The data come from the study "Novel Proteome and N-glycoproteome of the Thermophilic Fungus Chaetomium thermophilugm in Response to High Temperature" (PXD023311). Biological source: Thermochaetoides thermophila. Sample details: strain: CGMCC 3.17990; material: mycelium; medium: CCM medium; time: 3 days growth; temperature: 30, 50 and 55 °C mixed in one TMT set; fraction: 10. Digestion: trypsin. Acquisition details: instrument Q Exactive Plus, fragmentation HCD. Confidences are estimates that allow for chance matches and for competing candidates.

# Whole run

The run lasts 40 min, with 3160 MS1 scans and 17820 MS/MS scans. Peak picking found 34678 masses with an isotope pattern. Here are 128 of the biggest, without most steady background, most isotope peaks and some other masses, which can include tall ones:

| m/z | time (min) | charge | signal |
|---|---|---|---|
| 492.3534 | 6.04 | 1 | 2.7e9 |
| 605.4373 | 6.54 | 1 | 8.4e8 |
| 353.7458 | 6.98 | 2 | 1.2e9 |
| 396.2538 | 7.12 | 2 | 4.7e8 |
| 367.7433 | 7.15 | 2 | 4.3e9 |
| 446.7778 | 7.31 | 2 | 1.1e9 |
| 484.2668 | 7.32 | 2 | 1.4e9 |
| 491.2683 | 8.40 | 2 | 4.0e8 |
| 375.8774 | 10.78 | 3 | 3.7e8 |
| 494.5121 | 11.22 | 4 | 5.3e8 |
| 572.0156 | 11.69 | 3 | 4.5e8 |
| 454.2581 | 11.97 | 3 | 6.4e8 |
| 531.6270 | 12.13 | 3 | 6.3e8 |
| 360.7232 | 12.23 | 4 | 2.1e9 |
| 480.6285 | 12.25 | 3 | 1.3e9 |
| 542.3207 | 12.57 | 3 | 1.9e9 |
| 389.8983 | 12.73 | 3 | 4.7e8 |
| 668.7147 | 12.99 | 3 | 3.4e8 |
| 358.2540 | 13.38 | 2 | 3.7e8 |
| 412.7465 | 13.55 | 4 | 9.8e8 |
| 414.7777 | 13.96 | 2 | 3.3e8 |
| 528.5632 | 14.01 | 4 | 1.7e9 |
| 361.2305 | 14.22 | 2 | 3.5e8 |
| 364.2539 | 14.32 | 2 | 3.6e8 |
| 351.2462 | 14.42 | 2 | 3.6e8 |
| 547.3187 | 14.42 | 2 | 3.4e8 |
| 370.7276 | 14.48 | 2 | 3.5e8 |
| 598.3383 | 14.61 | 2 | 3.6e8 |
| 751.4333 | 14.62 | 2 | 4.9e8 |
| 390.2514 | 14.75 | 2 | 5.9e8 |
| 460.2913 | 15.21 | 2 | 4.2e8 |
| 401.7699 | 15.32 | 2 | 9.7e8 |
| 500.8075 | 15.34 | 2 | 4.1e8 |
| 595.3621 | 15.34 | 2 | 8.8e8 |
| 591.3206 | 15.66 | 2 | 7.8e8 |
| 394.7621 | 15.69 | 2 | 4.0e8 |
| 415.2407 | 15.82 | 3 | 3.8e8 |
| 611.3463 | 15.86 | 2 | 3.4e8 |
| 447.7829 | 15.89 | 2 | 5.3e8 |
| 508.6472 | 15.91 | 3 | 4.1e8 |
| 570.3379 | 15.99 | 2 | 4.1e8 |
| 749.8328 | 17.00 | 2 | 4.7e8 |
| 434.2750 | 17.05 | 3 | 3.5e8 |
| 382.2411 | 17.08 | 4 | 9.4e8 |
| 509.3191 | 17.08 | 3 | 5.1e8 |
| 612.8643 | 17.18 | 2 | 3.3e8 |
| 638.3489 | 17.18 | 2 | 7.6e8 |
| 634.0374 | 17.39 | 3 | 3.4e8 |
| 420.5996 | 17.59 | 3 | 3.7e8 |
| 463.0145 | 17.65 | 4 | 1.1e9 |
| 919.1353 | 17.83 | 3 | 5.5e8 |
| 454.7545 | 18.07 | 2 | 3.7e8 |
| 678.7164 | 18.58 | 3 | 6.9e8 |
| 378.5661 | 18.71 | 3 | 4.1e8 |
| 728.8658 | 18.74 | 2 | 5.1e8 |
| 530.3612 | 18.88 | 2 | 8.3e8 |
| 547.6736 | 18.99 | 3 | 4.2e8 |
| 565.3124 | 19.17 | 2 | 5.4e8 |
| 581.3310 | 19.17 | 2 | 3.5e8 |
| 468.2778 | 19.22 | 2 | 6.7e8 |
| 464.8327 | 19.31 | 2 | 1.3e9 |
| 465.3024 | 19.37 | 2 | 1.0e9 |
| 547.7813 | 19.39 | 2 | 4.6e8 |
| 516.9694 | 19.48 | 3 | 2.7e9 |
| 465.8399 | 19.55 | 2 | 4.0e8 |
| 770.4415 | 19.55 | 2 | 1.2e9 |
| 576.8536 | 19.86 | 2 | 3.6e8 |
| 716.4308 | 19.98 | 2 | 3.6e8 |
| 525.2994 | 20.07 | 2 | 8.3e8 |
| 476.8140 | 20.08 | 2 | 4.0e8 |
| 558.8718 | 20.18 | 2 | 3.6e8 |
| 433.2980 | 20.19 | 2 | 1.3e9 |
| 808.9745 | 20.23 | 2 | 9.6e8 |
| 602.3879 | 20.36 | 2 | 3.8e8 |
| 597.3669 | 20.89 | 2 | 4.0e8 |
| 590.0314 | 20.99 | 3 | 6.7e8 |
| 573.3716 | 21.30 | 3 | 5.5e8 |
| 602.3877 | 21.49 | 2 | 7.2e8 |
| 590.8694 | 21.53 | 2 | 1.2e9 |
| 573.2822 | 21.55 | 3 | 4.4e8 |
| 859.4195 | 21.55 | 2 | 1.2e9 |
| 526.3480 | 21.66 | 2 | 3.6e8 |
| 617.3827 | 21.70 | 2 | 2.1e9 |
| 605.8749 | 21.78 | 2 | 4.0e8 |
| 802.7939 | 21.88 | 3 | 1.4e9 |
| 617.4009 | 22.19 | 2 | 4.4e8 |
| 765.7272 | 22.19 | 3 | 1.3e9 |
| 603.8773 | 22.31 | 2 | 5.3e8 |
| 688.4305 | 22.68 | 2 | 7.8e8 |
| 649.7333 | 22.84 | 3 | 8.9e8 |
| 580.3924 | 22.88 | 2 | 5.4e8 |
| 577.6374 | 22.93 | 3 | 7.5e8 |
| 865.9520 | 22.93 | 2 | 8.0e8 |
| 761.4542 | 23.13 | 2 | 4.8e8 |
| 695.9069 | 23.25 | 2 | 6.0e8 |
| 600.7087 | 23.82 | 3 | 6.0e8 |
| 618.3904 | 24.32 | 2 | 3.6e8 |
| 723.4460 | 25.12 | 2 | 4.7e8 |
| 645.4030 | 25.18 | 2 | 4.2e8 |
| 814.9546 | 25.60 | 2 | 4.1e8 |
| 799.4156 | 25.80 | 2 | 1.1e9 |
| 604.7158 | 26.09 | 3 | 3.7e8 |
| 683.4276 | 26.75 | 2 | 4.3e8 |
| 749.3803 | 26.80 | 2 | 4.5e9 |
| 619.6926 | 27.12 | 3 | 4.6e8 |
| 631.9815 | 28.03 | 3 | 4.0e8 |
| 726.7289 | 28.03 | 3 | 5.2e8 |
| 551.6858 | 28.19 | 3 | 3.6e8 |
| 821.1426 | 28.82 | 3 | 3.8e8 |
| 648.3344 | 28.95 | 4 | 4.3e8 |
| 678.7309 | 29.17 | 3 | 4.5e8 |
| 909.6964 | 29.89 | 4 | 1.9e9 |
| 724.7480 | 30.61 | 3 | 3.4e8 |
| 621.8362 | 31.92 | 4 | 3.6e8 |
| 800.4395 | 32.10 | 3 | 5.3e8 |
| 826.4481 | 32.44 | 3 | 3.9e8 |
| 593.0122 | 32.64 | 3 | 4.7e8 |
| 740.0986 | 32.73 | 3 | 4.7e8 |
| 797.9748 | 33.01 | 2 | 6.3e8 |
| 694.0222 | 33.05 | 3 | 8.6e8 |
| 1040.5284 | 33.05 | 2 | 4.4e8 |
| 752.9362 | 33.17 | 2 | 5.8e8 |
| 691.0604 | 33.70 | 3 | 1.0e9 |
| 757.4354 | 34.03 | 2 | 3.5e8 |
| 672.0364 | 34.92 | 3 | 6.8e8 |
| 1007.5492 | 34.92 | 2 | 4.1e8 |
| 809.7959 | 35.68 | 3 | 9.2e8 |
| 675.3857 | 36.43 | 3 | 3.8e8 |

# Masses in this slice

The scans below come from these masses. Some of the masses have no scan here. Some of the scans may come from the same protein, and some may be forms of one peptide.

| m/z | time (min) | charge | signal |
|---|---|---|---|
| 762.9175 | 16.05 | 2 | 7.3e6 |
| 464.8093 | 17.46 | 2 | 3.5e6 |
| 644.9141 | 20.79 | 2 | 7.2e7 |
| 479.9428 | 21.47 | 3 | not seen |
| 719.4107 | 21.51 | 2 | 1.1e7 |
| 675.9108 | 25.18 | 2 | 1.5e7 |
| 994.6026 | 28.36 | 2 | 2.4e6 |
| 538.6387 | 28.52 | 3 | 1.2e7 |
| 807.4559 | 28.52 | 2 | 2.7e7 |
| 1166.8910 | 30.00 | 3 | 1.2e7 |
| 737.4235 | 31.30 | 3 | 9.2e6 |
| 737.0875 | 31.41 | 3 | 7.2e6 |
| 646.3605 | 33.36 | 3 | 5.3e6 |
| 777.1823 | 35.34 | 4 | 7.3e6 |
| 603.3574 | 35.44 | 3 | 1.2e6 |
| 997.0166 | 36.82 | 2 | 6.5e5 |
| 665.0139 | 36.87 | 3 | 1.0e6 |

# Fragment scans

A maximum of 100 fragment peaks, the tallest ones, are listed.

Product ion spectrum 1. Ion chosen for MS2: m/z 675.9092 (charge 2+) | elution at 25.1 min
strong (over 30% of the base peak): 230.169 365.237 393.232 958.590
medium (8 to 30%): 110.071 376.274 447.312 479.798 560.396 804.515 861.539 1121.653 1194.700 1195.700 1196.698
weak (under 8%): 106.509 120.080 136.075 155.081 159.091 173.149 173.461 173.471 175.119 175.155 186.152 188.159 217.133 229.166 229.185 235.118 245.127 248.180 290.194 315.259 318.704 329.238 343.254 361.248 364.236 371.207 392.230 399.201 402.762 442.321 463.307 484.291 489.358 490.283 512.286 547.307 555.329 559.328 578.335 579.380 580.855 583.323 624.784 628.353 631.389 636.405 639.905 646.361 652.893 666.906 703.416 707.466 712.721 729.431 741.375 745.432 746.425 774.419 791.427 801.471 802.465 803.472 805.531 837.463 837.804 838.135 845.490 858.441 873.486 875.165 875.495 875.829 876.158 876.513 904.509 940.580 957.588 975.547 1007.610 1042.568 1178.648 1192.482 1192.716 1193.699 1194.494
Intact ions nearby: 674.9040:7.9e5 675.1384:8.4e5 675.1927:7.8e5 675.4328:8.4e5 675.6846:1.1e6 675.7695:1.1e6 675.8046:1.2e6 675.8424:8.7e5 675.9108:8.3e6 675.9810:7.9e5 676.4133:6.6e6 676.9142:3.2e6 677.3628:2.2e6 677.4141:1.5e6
Interpreted peaks: 120.080 imm(F), 136.075 imm(Y), 155.081 PG internal, 217.133 PF-CO internal, 230.169 intact tag, 245.127 PF internal, 365.237 a1, 376.274 y1, 393.232 b1, 399.201 PGPF internal, 402.762 y5++, 447.312 y2, 479.798 y7++, 490.283 b2, 512.286 PGPFL internal, 547.307 b3, 560.396 y3, 583.323 PGPFLA internal, 666.906 parent-H2O++, 707.466 y4, 791.427 b5, 804.515 y5, 861.539 y6, 876.513 a6, 904.509 b6, 958.590 y7, 975.547 b7
Best candidate: (tmt)-YPGPFLAK(tmt)
Confidence: secure
Next best: none close
Source protein: Uncharacterized protein (CTHT_0020030, G0S382, Chaetomium thermophilum)

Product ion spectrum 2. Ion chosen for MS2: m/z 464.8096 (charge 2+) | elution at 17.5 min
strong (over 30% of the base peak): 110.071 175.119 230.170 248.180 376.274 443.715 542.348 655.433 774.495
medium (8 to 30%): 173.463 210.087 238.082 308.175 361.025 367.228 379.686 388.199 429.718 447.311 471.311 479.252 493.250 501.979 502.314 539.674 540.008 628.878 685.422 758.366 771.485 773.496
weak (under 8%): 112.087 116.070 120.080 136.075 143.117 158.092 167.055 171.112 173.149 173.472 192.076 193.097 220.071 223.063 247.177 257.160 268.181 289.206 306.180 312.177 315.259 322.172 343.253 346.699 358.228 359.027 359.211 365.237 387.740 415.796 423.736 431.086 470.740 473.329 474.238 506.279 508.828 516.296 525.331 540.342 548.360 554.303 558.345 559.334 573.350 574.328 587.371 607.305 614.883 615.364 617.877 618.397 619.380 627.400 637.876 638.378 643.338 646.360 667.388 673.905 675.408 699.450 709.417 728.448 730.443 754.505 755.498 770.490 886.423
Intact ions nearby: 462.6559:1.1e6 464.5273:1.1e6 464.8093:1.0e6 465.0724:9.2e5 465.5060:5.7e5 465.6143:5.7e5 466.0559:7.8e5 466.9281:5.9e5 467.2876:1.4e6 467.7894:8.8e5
Interpreted peaks: 112.087 imm(R-NH3), 158.092 y1-NH3, 175.119 y1, 230.170 intact tag, 257.160 y2-NH3, 358.228 b2, 471.311 b3, 542.348 b4, 655.433 b5, 754.505 b6
Best candidate: (tmt)-GAIALVR
Confidence: uncertain
Next best: (tmt)-ALGALVR - uncertain
More than one peptide fits the precursor and some of the fragments.
Source protein: Carboxypeptidase-like protein (CTHT_0035720, G0S708, Chaetomium thermophilum), if the peptide is right
Likely co-fragmented peptide: (tmt)-EFHDQVIDPTAK(tmt) (4+), giving 376.274 y1, 447.311 y2, 506.279 b2, 548.360 y3, 643.338 b3, 758.366 b4, 886.423 b5

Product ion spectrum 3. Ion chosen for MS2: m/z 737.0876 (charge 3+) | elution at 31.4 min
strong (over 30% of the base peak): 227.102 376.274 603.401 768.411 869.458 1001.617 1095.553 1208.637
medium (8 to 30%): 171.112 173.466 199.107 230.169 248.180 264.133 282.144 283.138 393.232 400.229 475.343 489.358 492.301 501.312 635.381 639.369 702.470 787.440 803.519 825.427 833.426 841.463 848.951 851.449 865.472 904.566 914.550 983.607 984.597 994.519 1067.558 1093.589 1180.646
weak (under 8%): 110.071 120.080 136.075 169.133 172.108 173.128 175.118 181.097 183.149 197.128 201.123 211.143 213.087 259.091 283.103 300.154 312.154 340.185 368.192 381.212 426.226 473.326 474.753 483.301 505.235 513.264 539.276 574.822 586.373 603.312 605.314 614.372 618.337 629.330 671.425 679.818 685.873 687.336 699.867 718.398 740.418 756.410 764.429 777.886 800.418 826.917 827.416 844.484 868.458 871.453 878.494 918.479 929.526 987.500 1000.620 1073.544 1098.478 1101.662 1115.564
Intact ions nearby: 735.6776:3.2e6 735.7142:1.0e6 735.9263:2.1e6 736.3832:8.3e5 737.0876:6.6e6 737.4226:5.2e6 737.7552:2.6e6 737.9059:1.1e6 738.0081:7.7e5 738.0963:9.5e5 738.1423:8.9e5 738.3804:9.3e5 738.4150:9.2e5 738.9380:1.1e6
Interpreted peaks: 120.080 imm(F), 136.075 imm(Y), 171.112 TP-CO internal, 173.128 TV-CO internal, 181.097 TP-H2O internal, 183.149 IP-CO internal, 199.107 TP internal, 201.123 TV internal, 211.143 IP internal, 227.102 PE internal, 230.169 intact tag, 282.144 PTT-H2O internal, 300.154 PTT internal, 340.185 PEI internal, 376.274 y1, 393.232 b1, 489.358 y2, 492.301 b2, 501.312 y7++, 513.264 PTTVN internal, 586.373 y3-NH3, 603.401 y3, 639.369 b3, 702.470 y4, 740.418 a4, 768.411 b4, 803.519 y5, 841.463 a5, 851.449 b5-H2O, 869.458 b5, 904.566 y6, 983.607 y7-H2O, 984.597 y7-NH3, 1001.617 y7, 1067.558 a7, 1095.553 b7, 1180.646 a8, 1208.637 b8
Best candidate: (tmt)-YVFETPEIPTTVNLK(tmt)
Confidence: secure
Next best: none close
Source protein: Putative acetoacetyl-CoA protein (CTHT_0029310, G0S843, Chaetomium thermophilum)
Likely co-fragmented peptide: (tmt)-VM(ox)EIDPGQVETEFSIIR (3+), giving 175.118 y1, 605.314 b3, 718.398 b4, 764.429 y6, 833.426 b5, 865.472 y7, 987.500 b7, 994.519 y8, 1093.589 y9, 1115.564 b8

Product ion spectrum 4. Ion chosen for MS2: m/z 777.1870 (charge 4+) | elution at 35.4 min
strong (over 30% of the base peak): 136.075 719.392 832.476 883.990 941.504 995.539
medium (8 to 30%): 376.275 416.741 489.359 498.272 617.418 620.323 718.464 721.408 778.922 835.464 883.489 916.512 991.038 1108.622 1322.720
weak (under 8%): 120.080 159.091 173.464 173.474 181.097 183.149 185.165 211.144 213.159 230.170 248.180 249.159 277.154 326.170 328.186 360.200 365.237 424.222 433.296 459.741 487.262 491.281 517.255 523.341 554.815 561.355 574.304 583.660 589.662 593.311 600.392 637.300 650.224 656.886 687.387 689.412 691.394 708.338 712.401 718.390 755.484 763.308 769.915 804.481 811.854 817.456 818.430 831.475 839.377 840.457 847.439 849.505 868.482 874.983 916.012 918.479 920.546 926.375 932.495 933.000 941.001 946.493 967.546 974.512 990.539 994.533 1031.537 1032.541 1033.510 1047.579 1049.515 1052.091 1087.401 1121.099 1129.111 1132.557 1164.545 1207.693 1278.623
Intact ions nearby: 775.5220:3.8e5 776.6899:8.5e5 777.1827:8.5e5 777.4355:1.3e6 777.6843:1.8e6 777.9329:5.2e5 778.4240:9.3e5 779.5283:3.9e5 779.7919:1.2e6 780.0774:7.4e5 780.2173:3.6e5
Interpreted peaks: nothing assigned
Best candidate: no reliable match

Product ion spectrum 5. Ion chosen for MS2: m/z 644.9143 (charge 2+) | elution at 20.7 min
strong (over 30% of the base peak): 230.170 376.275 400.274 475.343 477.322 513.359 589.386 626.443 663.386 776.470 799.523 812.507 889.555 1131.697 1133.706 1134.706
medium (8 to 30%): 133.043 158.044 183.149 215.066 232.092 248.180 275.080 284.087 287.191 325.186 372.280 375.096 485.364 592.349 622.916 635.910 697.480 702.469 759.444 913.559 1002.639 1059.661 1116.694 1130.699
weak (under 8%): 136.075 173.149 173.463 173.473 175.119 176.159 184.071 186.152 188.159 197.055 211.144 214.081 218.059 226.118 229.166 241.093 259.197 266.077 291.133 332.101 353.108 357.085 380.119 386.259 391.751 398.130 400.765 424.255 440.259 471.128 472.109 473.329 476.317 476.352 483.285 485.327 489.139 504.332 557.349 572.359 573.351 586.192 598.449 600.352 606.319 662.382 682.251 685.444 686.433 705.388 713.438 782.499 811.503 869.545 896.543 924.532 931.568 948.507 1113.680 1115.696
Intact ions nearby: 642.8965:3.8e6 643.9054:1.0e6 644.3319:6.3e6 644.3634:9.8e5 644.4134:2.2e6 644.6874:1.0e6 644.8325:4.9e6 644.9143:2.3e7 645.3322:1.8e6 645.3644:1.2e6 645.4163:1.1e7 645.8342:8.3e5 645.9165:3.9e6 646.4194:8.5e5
Interpreted peaks: 230.170 intact tag, 259.197 a1, 287.191 b1, 372.280 a2, 376.275 y1, 400.274 b2, 477.322 y2, 485.364 a3, 513.359 b3, 592.349 y3, 598.449 a4, 626.443 b4, 635.910 parent-H2O++, 663.386 y4, 697.480 b5, 759.444 y5-NH3, 776.470 y5, 812.507 b6, 889.555 y6, 913.559 b7, 1002.639 y7
Best candidate: (tmt)-GIIIADTK(tmt)
Confidence: secure
Next best: none close
Source protein: Phosphoribosylaminoimidazole-succinocarboxamide synthase (CTHT_0064510, G0SEP7, Chaetomium thermophilum)

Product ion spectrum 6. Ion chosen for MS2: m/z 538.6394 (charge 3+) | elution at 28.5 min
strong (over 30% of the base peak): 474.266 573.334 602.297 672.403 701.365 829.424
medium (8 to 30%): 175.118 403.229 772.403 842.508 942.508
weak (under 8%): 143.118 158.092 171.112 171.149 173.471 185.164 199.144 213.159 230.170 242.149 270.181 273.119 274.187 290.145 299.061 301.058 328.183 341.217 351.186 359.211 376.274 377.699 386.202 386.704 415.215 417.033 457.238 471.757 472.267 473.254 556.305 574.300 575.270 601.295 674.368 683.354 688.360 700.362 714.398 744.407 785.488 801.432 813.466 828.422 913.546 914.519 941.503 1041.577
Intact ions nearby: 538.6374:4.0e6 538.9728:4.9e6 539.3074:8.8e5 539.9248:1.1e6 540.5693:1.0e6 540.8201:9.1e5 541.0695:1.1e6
Interpreted peaks: 143.118 VA-CO internal, 158.092 y1-NH3, 171.112 VA internal, 171.149 VV-CO internal, 175.118 y1, 185.164 IV-CO internal, 199.144 VV internal, 213.159 IV internal, 230.170 intact tag, 242.149 AGI internal, 270.181 GIV internal, 273.119 y2-NH3, 290.145 y2, 341.217 VAGI internal, 359.211 b1, 386.202 y3-NH3, 403.229 y3, 457.238 y4-NH3, 473.254 b3, 474.266 y4, 556.305 y5-NH3, 573.334 y5, 574.300 a4, 602.297 b4, 672.403 y6, 683.354 b5-H2O, 701.365 b5, 744.407 a6, 772.403 b6, 785.488 y7, 801.432 a7, 829.424 b7, 842.508 y8, 913.546 y9, 942.508 b8, 1041.577 b9
Best candidate: (tmt)-EGGEVAGIVVALDR
Confidence: secure
Next best: none close
Source protein: Orotate phosphoribosyltransferase (CTHT_0029650, G0S8F0, Chaetomium thermophilum)

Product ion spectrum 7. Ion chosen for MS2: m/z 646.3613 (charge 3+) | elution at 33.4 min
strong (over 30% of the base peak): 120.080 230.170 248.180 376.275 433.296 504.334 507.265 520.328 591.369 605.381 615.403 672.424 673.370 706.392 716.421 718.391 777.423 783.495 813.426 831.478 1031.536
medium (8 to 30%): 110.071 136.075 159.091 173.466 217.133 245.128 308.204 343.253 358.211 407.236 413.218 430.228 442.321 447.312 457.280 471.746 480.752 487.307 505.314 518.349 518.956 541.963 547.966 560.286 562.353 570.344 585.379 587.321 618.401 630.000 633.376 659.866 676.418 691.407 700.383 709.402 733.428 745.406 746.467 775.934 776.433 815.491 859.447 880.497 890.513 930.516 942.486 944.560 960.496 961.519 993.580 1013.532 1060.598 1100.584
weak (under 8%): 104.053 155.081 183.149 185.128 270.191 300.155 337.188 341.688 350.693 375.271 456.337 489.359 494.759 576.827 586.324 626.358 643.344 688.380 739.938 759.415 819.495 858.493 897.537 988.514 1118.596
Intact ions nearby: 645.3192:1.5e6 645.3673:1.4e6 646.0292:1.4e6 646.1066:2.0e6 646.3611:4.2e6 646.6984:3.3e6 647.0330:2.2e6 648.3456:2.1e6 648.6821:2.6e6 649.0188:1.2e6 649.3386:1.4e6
Interpreted peaks: 104.053 imm(M), 120.080 imm(F), 230.170 intact tag, 308.204 y4++, 343.253 b1, 376.275 y1, 447.312 y2, 456.337 b2, 518.349 y3, 585.379 b3, 615.403 y4, 672.424 y5, 716.421 b4, 815.491 b5, 819.495 y6, 930.516 b6, 1100.584 b8-H2O, 1118.596 b8
Best candidate: (tmt)-ILEMVDTSFGPAAK(tmt)
Confidence: secure
Next best: none close
Source protein: DNA-directed RNA polymerase III subunit RPC3 (CTHT_0007250, G0RYM8, Chaetomium thermophilum)

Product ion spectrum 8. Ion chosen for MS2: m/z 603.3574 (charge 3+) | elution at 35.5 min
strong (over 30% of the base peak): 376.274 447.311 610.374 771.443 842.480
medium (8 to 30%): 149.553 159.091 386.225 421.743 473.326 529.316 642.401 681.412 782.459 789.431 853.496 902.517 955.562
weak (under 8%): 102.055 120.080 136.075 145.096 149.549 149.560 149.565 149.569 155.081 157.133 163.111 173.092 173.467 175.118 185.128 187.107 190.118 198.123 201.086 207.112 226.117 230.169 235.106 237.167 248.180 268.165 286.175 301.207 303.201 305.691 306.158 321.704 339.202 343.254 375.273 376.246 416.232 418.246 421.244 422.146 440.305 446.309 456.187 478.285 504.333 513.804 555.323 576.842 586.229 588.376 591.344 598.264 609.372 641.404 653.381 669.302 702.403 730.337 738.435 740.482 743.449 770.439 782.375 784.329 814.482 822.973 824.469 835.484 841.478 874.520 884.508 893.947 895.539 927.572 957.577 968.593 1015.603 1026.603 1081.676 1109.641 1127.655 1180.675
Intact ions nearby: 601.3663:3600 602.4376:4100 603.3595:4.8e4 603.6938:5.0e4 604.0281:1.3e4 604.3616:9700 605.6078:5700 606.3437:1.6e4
Interpreted peaks: 102.055 imm(E), 136.075 imm(Y), 145.096 AT-CO internal, 155.081 AT-H2O internal, 157.133 AI-CO internal, 173.092 AT internal, 185.128 AI internal, 201.086 EA internal, 207.112 AY-CO internal, 230.169 intact tag, 235.106 AY internal, 268.165 IAT-H2O internal, 286.175 IAT internal, 301.207 b1, 305.691 y3++, 376.274 y1, 416.232 b2, 418.246 y6-H2O++, 447.311 y2, 529.316 b3, 610.374 y3, 642.401 b4, 681.412 y4, 743.449 a5, 771.443 b5, 782.459 y5, 814.482 a6, 824.469 b6-H2O, 835.484 y6-H2O, 842.480 b6, 853.496 y6, 927.572 a7, 955.562 b7, 1026.603 b8, 1109.641 b9-H2O, 1127.655 b9, 1180.675 b10-H2O
Best candidate: (tmt)-ADLLEAIATAYAK(tmt)
Confidence: secure
Next best: none close
Source protein: Orotate phosphoribosyltransferase (CTHT_0029650, G0S8F0, Chaetomium thermophilum)

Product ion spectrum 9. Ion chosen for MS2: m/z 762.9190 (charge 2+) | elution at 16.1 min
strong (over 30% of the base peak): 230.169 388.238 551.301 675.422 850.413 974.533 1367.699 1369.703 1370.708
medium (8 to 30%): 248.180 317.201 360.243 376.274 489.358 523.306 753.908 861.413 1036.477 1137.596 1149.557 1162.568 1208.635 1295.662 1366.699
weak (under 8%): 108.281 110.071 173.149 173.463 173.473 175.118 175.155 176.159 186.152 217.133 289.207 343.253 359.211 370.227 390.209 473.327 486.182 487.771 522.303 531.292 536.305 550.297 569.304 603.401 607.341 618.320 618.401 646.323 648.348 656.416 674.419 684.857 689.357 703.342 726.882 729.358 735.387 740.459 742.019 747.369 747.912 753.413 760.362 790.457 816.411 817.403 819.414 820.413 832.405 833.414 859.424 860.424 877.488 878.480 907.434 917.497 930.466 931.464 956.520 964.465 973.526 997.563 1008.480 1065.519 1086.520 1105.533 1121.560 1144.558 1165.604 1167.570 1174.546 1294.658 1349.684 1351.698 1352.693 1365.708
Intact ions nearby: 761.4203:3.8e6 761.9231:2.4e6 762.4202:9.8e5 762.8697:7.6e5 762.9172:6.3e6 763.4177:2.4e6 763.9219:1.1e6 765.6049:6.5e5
Interpreted peaks: 230.169 intact tag, 289.207 a1, 317.201 b1, 360.243 a2, 370.227 b2-H2O, 376.274 y1, 388.238 b2, 486.182 PSDGE internal, 487.771 y7++, 489.358 y2, 523.306 a3, 551.301 b3, 569.304 y8++, 618.401 y3, 648.348 b4, 675.422 y4, 735.387 b5, 753.908 parent-H2O++, 832.405 b6-H2O, 850.413 b6, 877.488 y6, 907.434 b7, 956.520 y7-H2O, 974.533 y7, 1008.480 a8, 1036.477 b8, 1121.560 a9, 1137.596 y8, 1149.557 b9, 1208.635 y9
Best candidate: (tmt)-SAYPSDGELK(tmt)
Confidence: secure
Next best: none close
Source protein: Uncharacterized protein (CTHT_0073780, G0SHY1, Chaetomium thermophilum)
Likely co-fragmented peptide: (tmt)-LLAEQHNIK(tmt) (2+), giving 603.401 y3, 656.416 b4, 740.459 y4, 997.563 y6

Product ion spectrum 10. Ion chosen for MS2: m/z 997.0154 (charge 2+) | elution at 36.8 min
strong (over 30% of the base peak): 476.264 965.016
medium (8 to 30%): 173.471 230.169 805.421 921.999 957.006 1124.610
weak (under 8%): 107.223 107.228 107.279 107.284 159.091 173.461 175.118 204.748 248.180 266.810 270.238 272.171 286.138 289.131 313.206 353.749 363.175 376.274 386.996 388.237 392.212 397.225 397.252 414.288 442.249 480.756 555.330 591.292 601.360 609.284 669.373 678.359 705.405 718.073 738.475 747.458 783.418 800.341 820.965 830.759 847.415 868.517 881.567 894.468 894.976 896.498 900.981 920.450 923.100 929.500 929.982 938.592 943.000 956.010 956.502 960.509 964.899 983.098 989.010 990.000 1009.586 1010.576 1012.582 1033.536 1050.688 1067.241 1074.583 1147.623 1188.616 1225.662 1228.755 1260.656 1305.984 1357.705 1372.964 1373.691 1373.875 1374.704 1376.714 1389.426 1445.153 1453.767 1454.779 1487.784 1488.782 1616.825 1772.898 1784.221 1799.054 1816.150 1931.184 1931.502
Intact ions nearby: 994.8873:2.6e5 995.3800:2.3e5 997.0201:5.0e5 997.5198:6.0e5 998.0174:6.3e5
Interpreted peaks: 175.118 y1, 230.169 intact tag, 286.138 IDG internal, 289.131 y2-NH3, 442.249 b2-CH4SO, 476.264 y4, 555.330 b3-CH4SO, 591.292 y5, 669.373 b4-CH4SO, 783.418 b5-CH4SO, 805.421 y7, 847.415 b5, 896.498 b6-CH4SO, 920.450 y8, 960.509 b6, 965.016 parent-CH4SO++, 1009.586 b7-CH4SO, 1033.536 y9, 1124.610 b8-CH4SO, 1188.616 b8, 1225.662 b9-CH4SO, 1260.656 y11, 1374.704 y12, 1453.767 b11-CH4SO, 1454.779 b11-CH4SO isotope, 1487.784 y13, 1488.782 y13 isotope, 1616.825 y14
Best candidate: (tmt)-M(ox)ELNNLLDTIDGLMR
Confidence: secure
Next best: none close
Source protein: EDC4-like protein pdc1 beta-propeller domain-containing protein (CTHT_0007720, G0RYS4, Chaetomium thermophilum)

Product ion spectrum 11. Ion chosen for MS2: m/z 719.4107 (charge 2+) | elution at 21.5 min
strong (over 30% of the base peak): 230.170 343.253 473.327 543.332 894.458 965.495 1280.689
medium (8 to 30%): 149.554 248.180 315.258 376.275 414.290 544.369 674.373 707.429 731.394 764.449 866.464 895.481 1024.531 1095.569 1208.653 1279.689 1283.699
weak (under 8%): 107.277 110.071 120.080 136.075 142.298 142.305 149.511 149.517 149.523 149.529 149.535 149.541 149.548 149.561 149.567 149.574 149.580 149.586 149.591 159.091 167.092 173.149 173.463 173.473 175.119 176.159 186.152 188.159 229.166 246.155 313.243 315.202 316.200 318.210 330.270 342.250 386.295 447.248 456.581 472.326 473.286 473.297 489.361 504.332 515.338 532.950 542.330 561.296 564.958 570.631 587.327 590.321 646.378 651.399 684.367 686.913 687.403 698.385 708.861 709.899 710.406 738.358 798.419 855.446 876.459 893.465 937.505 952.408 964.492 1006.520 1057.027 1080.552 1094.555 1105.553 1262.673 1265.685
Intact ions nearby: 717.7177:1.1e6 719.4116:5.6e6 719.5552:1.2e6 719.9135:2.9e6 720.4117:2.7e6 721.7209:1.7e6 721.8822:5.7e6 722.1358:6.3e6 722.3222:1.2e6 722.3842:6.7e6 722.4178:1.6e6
Interpreted peaks: 136.075 imm(Y), 230.170 intact tag, 315.258 a1, 343.253 b1, 376.275 y1, 386.295 a2, 414.290 b2, 473.327 y2, 515.338 a3, 543.332 b3, 544.369 y3, 646.378 a4, 674.373 b4, 707.429 y4, 710.406 parent-H2O++, 731.394 b5, 764.449 y5, 866.464 a6, 894.458 b6, 895.481 y6, 937.505 a7, 965.495 b7, 1006.520 y7-H2O, 1024.531 y7, 1095.569 y8
Best candidate: (tmt)-LAEMGYAPK(tmt)
Confidence: secure
Next best: none close
Source protein: Uncharacterized protein (CTHT_0033870, G0S5W5, Chaetomium thermophilum)

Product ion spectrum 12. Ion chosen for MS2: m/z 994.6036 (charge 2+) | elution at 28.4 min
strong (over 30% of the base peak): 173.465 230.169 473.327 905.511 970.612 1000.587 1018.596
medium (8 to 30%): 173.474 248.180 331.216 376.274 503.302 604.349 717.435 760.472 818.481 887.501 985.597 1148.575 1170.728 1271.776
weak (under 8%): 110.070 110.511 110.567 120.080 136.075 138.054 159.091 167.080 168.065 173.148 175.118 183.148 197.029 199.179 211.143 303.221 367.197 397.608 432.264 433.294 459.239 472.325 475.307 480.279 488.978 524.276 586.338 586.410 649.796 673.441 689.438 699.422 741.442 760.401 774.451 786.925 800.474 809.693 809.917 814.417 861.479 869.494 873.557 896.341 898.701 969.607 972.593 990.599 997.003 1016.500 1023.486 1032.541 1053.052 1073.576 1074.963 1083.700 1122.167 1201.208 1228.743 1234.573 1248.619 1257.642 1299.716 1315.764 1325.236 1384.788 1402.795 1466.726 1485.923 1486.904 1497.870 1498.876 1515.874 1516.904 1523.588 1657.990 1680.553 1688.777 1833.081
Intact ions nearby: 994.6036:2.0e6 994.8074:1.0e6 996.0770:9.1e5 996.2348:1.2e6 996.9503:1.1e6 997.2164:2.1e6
Interpreted peaks: 183.148 IP-CO internal, 211.143 IP internal, 230.169 intact tag, 303.221 a1, 331.216 b1, 376.274 y1, 432.264 b2, 473.327 y2, 475.307 a3, 503.302 b3, 586.338 b4-H2O, 586.410 y3, 604.349 b4, 673.441 y4, 689.438 a5, 699.422 b5-H2O, 717.435 b5, 760.472 y5, 800.474 b6-H2O, 818.481 b6, 873.557 y6, 887.501 b7-H2O, 905.511 b7, 970.612 y7, 985.597 parent-H2O++, 990.599 a8, 1000.587 b8-H2O, 1018.596 b8, 1083.700 y8, 1170.728 y9, 1228.743 b10, 1271.776 y10, 1315.764 b11, 1384.788 b12-H2O, 1402.795 b12, 1497.870 b13-H2O, 1498.876 b13-H2O isotope, 1515.874 b13, 1657.990 y14
Best candidate: (tmt)-TTATLTSIPLSSLPK(tmt)
Confidence: secure
Next best: none close
Source protein: Phosphoribosylaminoimidazole-succinocarboxamide synthase (CTHT_0064510, G0SEP7, Chaetomium thermophilum)

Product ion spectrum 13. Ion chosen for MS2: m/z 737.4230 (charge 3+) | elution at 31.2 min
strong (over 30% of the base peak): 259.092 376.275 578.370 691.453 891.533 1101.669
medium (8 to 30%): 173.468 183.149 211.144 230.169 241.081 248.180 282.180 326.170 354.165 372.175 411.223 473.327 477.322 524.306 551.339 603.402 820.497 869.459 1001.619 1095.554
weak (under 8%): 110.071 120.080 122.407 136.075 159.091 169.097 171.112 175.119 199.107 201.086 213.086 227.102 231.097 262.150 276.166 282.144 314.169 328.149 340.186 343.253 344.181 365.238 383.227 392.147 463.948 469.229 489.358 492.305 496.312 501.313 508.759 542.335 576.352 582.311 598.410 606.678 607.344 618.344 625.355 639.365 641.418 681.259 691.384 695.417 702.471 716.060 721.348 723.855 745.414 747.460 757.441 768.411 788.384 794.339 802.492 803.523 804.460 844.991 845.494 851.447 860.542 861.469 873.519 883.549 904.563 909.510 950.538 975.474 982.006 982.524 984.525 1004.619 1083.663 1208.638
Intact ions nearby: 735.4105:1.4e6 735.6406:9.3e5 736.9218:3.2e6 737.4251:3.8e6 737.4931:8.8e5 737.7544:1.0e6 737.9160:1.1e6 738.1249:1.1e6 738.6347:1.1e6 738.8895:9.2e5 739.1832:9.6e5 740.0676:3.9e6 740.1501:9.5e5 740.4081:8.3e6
Interpreted peaks: 120.080 imm(F), 136.075 imm(Y), 230.169 intact tag, 365.238 a1, 376.275 y1, 489.358 y2, 492.305 b2, 501.313 y7++, 603.402 y3, 639.365 b3, 702.471 y4, 768.411 b4, 803.523 y5, 851.447 b5-H2O, 869.459 b5, 904.563 y6, 1001.619 y7, 1095.554 b7, 1208.638 b8
Best candidate: (tmt)-YVFETPEIPTTVNLK(tmt) isolated at M+1
Confidence: secure
Next best: none close
Source protein: Putative acetoacetyl-CoA protein (CTHT_0029310, G0S843, Chaetomium thermophilum)

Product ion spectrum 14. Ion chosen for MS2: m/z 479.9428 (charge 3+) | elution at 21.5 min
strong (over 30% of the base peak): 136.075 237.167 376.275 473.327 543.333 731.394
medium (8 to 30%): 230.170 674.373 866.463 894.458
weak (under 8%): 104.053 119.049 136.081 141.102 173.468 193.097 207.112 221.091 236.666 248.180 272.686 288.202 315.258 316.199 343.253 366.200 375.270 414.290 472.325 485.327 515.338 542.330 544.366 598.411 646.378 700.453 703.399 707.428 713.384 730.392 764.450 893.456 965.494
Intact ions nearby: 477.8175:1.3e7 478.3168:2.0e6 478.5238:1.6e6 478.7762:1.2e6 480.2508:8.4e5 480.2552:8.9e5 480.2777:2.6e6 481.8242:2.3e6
The same neutral mass as scan 11, at another charge and at about the same time. The peaks in common include scan 11's b5, b6, b7, y1, y2, y3, y4 and y5.
Interpreted peaks: 104.053 imm(M), 136.075 imm(Y), 193.097 GY-CO internal, 221.091 GY internal, 230.170 intact tag, 237.167 y2++, 272.686 y3++, 315.258 a1, 343.253 b1, 376.275 y1, 414.290 b2, 473.327 y2, 515.338 a3, 543.333 b3, 544.366 y3, 646.378 a4, 674.373 b4, 703.399 a5, 707.428 y4, 713.384 b5-H2O, 731.394 b5, 764.450 y5, 866.463 a6, 894.458 b6, 965.494 b7
Best candidate: (tmt)-LAEMGYAPK(tmt)
Confidence: secure
Next best: none close
Source protein: Uncharacterized protein (CTHT_0033870, G0S5W5, Chaetomium thermophilum)

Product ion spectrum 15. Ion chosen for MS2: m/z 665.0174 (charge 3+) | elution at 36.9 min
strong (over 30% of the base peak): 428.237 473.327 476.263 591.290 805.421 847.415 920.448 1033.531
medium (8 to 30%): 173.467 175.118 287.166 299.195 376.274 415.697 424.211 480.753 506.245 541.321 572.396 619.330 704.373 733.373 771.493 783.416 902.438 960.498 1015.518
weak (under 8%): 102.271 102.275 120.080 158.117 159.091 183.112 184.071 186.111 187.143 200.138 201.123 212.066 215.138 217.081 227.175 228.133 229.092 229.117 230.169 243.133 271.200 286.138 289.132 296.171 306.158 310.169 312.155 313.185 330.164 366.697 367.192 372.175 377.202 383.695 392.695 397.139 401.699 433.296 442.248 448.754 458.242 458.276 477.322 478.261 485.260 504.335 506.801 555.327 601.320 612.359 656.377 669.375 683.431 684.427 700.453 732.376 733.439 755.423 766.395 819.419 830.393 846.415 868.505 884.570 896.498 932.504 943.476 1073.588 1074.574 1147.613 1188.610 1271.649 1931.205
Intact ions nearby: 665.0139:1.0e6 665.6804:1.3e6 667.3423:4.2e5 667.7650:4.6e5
Same neutral mass as scan 10, at another charge and at about the same time. Shared peaks include scan 10's b6, b8, y1, y4, y5, y7, y8 and y9.
Interpreted peaks: 175.118 y1, 187.143 TI-CO internal, 200.138 LN-CO internal, 201.123 LD-CO internal, 215.138 TI internal, 217.081 DT internal, 227.175 LL internal, 228.133 LN internal, 229.092 NN internal, 229.117 LD internal, 230.169 intact tag, 243.133 EL internal, 286.138 IDG internal, 289.132 y2-NH3, 306.158 y2, 312.155 LDT-H2O internal, 330.164 LDT internal, 377.202 b1, 442.248 b2-CH4SO, 476.263 y4, 506.245 b2, 591.290 y5, 601.320 b3-H2O, 619.330 b3, 669.375 b4-CH4SO, 704.373 y6, 733.373 b4, 783.416 b5-CH4SO, 805.421 y7, 819.419 a5, 830.393 b5-NH3, 847.415 b5, 896.498 b6-CH4SO, 902.438 y8-H2O, 920.448 y8, 932.504 a6, 943.476 b6-NH3, 960.498 b6, 1015.518 y9-H2O, 1033.531 y9, 1073.588 b7, 1188.610 b8, 1271.649 b9-H2O
Best candidate: (tmt)-M(ox)ELNNLLDTIDGLMR
Confidence: probable
Next best: none close
Source protein: EDC4-like protein pdc1 beta-propeller domain-containing protein (CTHT_0007720, G0RYS4, Chaetomium thermophilum)

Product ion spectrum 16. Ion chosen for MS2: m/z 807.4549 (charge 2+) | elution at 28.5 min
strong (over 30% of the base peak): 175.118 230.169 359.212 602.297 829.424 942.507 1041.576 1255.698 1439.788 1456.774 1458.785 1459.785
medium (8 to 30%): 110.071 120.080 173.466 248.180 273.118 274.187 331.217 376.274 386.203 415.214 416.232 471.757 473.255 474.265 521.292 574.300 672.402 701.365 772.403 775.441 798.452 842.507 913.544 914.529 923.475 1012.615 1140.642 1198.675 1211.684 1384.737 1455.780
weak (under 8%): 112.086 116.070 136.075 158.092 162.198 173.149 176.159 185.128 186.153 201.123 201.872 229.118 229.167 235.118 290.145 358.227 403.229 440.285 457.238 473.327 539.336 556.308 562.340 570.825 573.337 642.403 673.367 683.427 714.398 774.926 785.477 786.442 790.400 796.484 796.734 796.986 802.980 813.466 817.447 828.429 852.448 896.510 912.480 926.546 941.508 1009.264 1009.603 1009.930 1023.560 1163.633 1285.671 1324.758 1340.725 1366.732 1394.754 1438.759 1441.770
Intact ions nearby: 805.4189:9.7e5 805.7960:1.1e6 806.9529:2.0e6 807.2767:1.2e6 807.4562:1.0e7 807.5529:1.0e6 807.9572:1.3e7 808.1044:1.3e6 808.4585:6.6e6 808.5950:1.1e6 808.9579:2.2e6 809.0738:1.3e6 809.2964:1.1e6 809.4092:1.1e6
Same neutral mass as scan 6, in a different charge state and at about the same time. Shared peaks include that scan's y1, y2, y3, y4, y5, y6, y8 and y9.
Interpreted peaks: 112.086 imm(R-NH3), 158.092 y1-NH3, 175.118 y1, 185.128 AL internal, 201.123 EV-CO internal, 229.118 EV internal, 230.169 intact tag, 273.118 y2-NH3, 290.145 y2, 331.217 a1, 359.212 b1, 386.203 y3-NH3, 403.229 y3, 416.232 b2, 457.238 y4-NH3, 473.255 b3, 474.265 y4, 556.308 y5-NH3, 573.337 y5, 574.300 a4, 602.297 b4, 672.402 y6, 673.367 a5, 701.365 b5, 772.403 b6, 798.452 parent-H2O++, 829.424 b7, 842.507 y8, 896.510 y9-NH3, 913.544 y9, 942.507 b8, 1012.615 y10, 1023.560 b9-H2O, 1041.576 b9, 1140.642 b10, 1198.675 y12, 1211.684 b11, 1255.698 y13, 1324.758 b12, 1439.788 b13
Best candidate: (tmt)-EGGEVAGIVVALDR
Confidence: secure
Next best: none close
Source protein: Orotate phosphoribosyltransferase (CTHT_0029650, G0S8F0, Chaetomium thermophilum)

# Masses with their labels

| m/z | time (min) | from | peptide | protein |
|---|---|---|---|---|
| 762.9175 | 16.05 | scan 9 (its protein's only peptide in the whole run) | (tmt)-SAYPSDGELK(tmt) | Uncharacterized protein (G0SHY1) (rests on one peptide) |
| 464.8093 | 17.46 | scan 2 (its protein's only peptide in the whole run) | (tmt)-GAIALVR (only a guess) | Carboxypeptidase-like protein (G0S708), if the peptide is right (rests on one peptide) |
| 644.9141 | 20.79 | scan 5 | (tmt)-GIIIADTK(tmt) | Phosphoribosylaminoimidazole-succinocarboxamide synthase (G0SEP7) |
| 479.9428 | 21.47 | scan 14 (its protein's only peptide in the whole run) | (tmt)-LAEMGYAPK(tmt) | Uncharacterized protein (G0S5W5) (rests on one peptide) |
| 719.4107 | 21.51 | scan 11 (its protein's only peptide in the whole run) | (tmt)-LAEMGYAPK(tmt) | Uncharacterized protein (G0S5W5) (rests on one peptide) |
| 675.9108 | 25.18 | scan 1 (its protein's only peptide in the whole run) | (tmt)-YPGPFLAK(tmt) | Uncharacterized protein (G0S382) (rests on one peptide) |
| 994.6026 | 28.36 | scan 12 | (tmt)-TTATLTSIPLSSLPK(tmt) | Phosphoribosylaminoimidazole-succinocarboxamide synthase (G0SEP7) |
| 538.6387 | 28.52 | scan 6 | (tmt)-EGGEVAGIVVALDR | Orotate phosphoribosyltransferase (G0S8F0) |
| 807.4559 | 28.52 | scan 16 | (tmt)-EGGEVAGIVVALDR | Orotate phosphoribosyltransferase (G0S8F0) |
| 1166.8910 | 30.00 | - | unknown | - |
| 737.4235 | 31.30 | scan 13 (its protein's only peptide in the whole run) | (tmt)-YVFETPEIPTTVNLK(tmt) isolated at M+1 | Putative acetoacetyl-CoA protein (G0S843) (rests on one peptide) |
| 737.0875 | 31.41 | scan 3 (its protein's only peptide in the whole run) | (tmt)-YVFETPEIPTTVNLK(tmt) | Putative acetoacetyl-CoA protein (G0S843) (rests on one peptide) |
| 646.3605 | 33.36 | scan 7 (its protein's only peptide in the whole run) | (tmt)-ILEMVDTSFGPAAK(tmt) | DNA-directed RNA polymerase III subunit RPC3 (G0RYM8) (rests on one peptide) |
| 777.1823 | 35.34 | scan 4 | unknown | - |
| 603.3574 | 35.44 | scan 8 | (tmt)-ADLLEAIATAYAK(tmt) | Orotate phosphoribosyltransferase (G0S8F0) |
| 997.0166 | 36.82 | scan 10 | (tmt)-M(ox)ELNNLLDTIDGLMR | EDC4-like protein pdc1 beta-propeller domain-containing protein (G0RYS4) |
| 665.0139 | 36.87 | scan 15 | (tmt)-M(ox)ELNNLLDTIDGLMR | EDC4-like protein pdc1 beta-propeller domain-containing protein (G0RYS4) |

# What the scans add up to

- Scans 5 and 12: 2 peptides of Phosphoribosylaminoimidazole-succinocarboxamide synthase (CTHT_0064510, G0SEP7, Chaetomium thermophilum). These scans cover residues 2-16 and 199-206 of its 302 residues.
- Scans 6, 8 and 16: 2 peptides of Orotate phosphoribosyltransferase (CTHT_0029650, G0S8F0, Chaetomium thermophilum). These scans cover residues 46-58 and 155-168 of its 234 residues.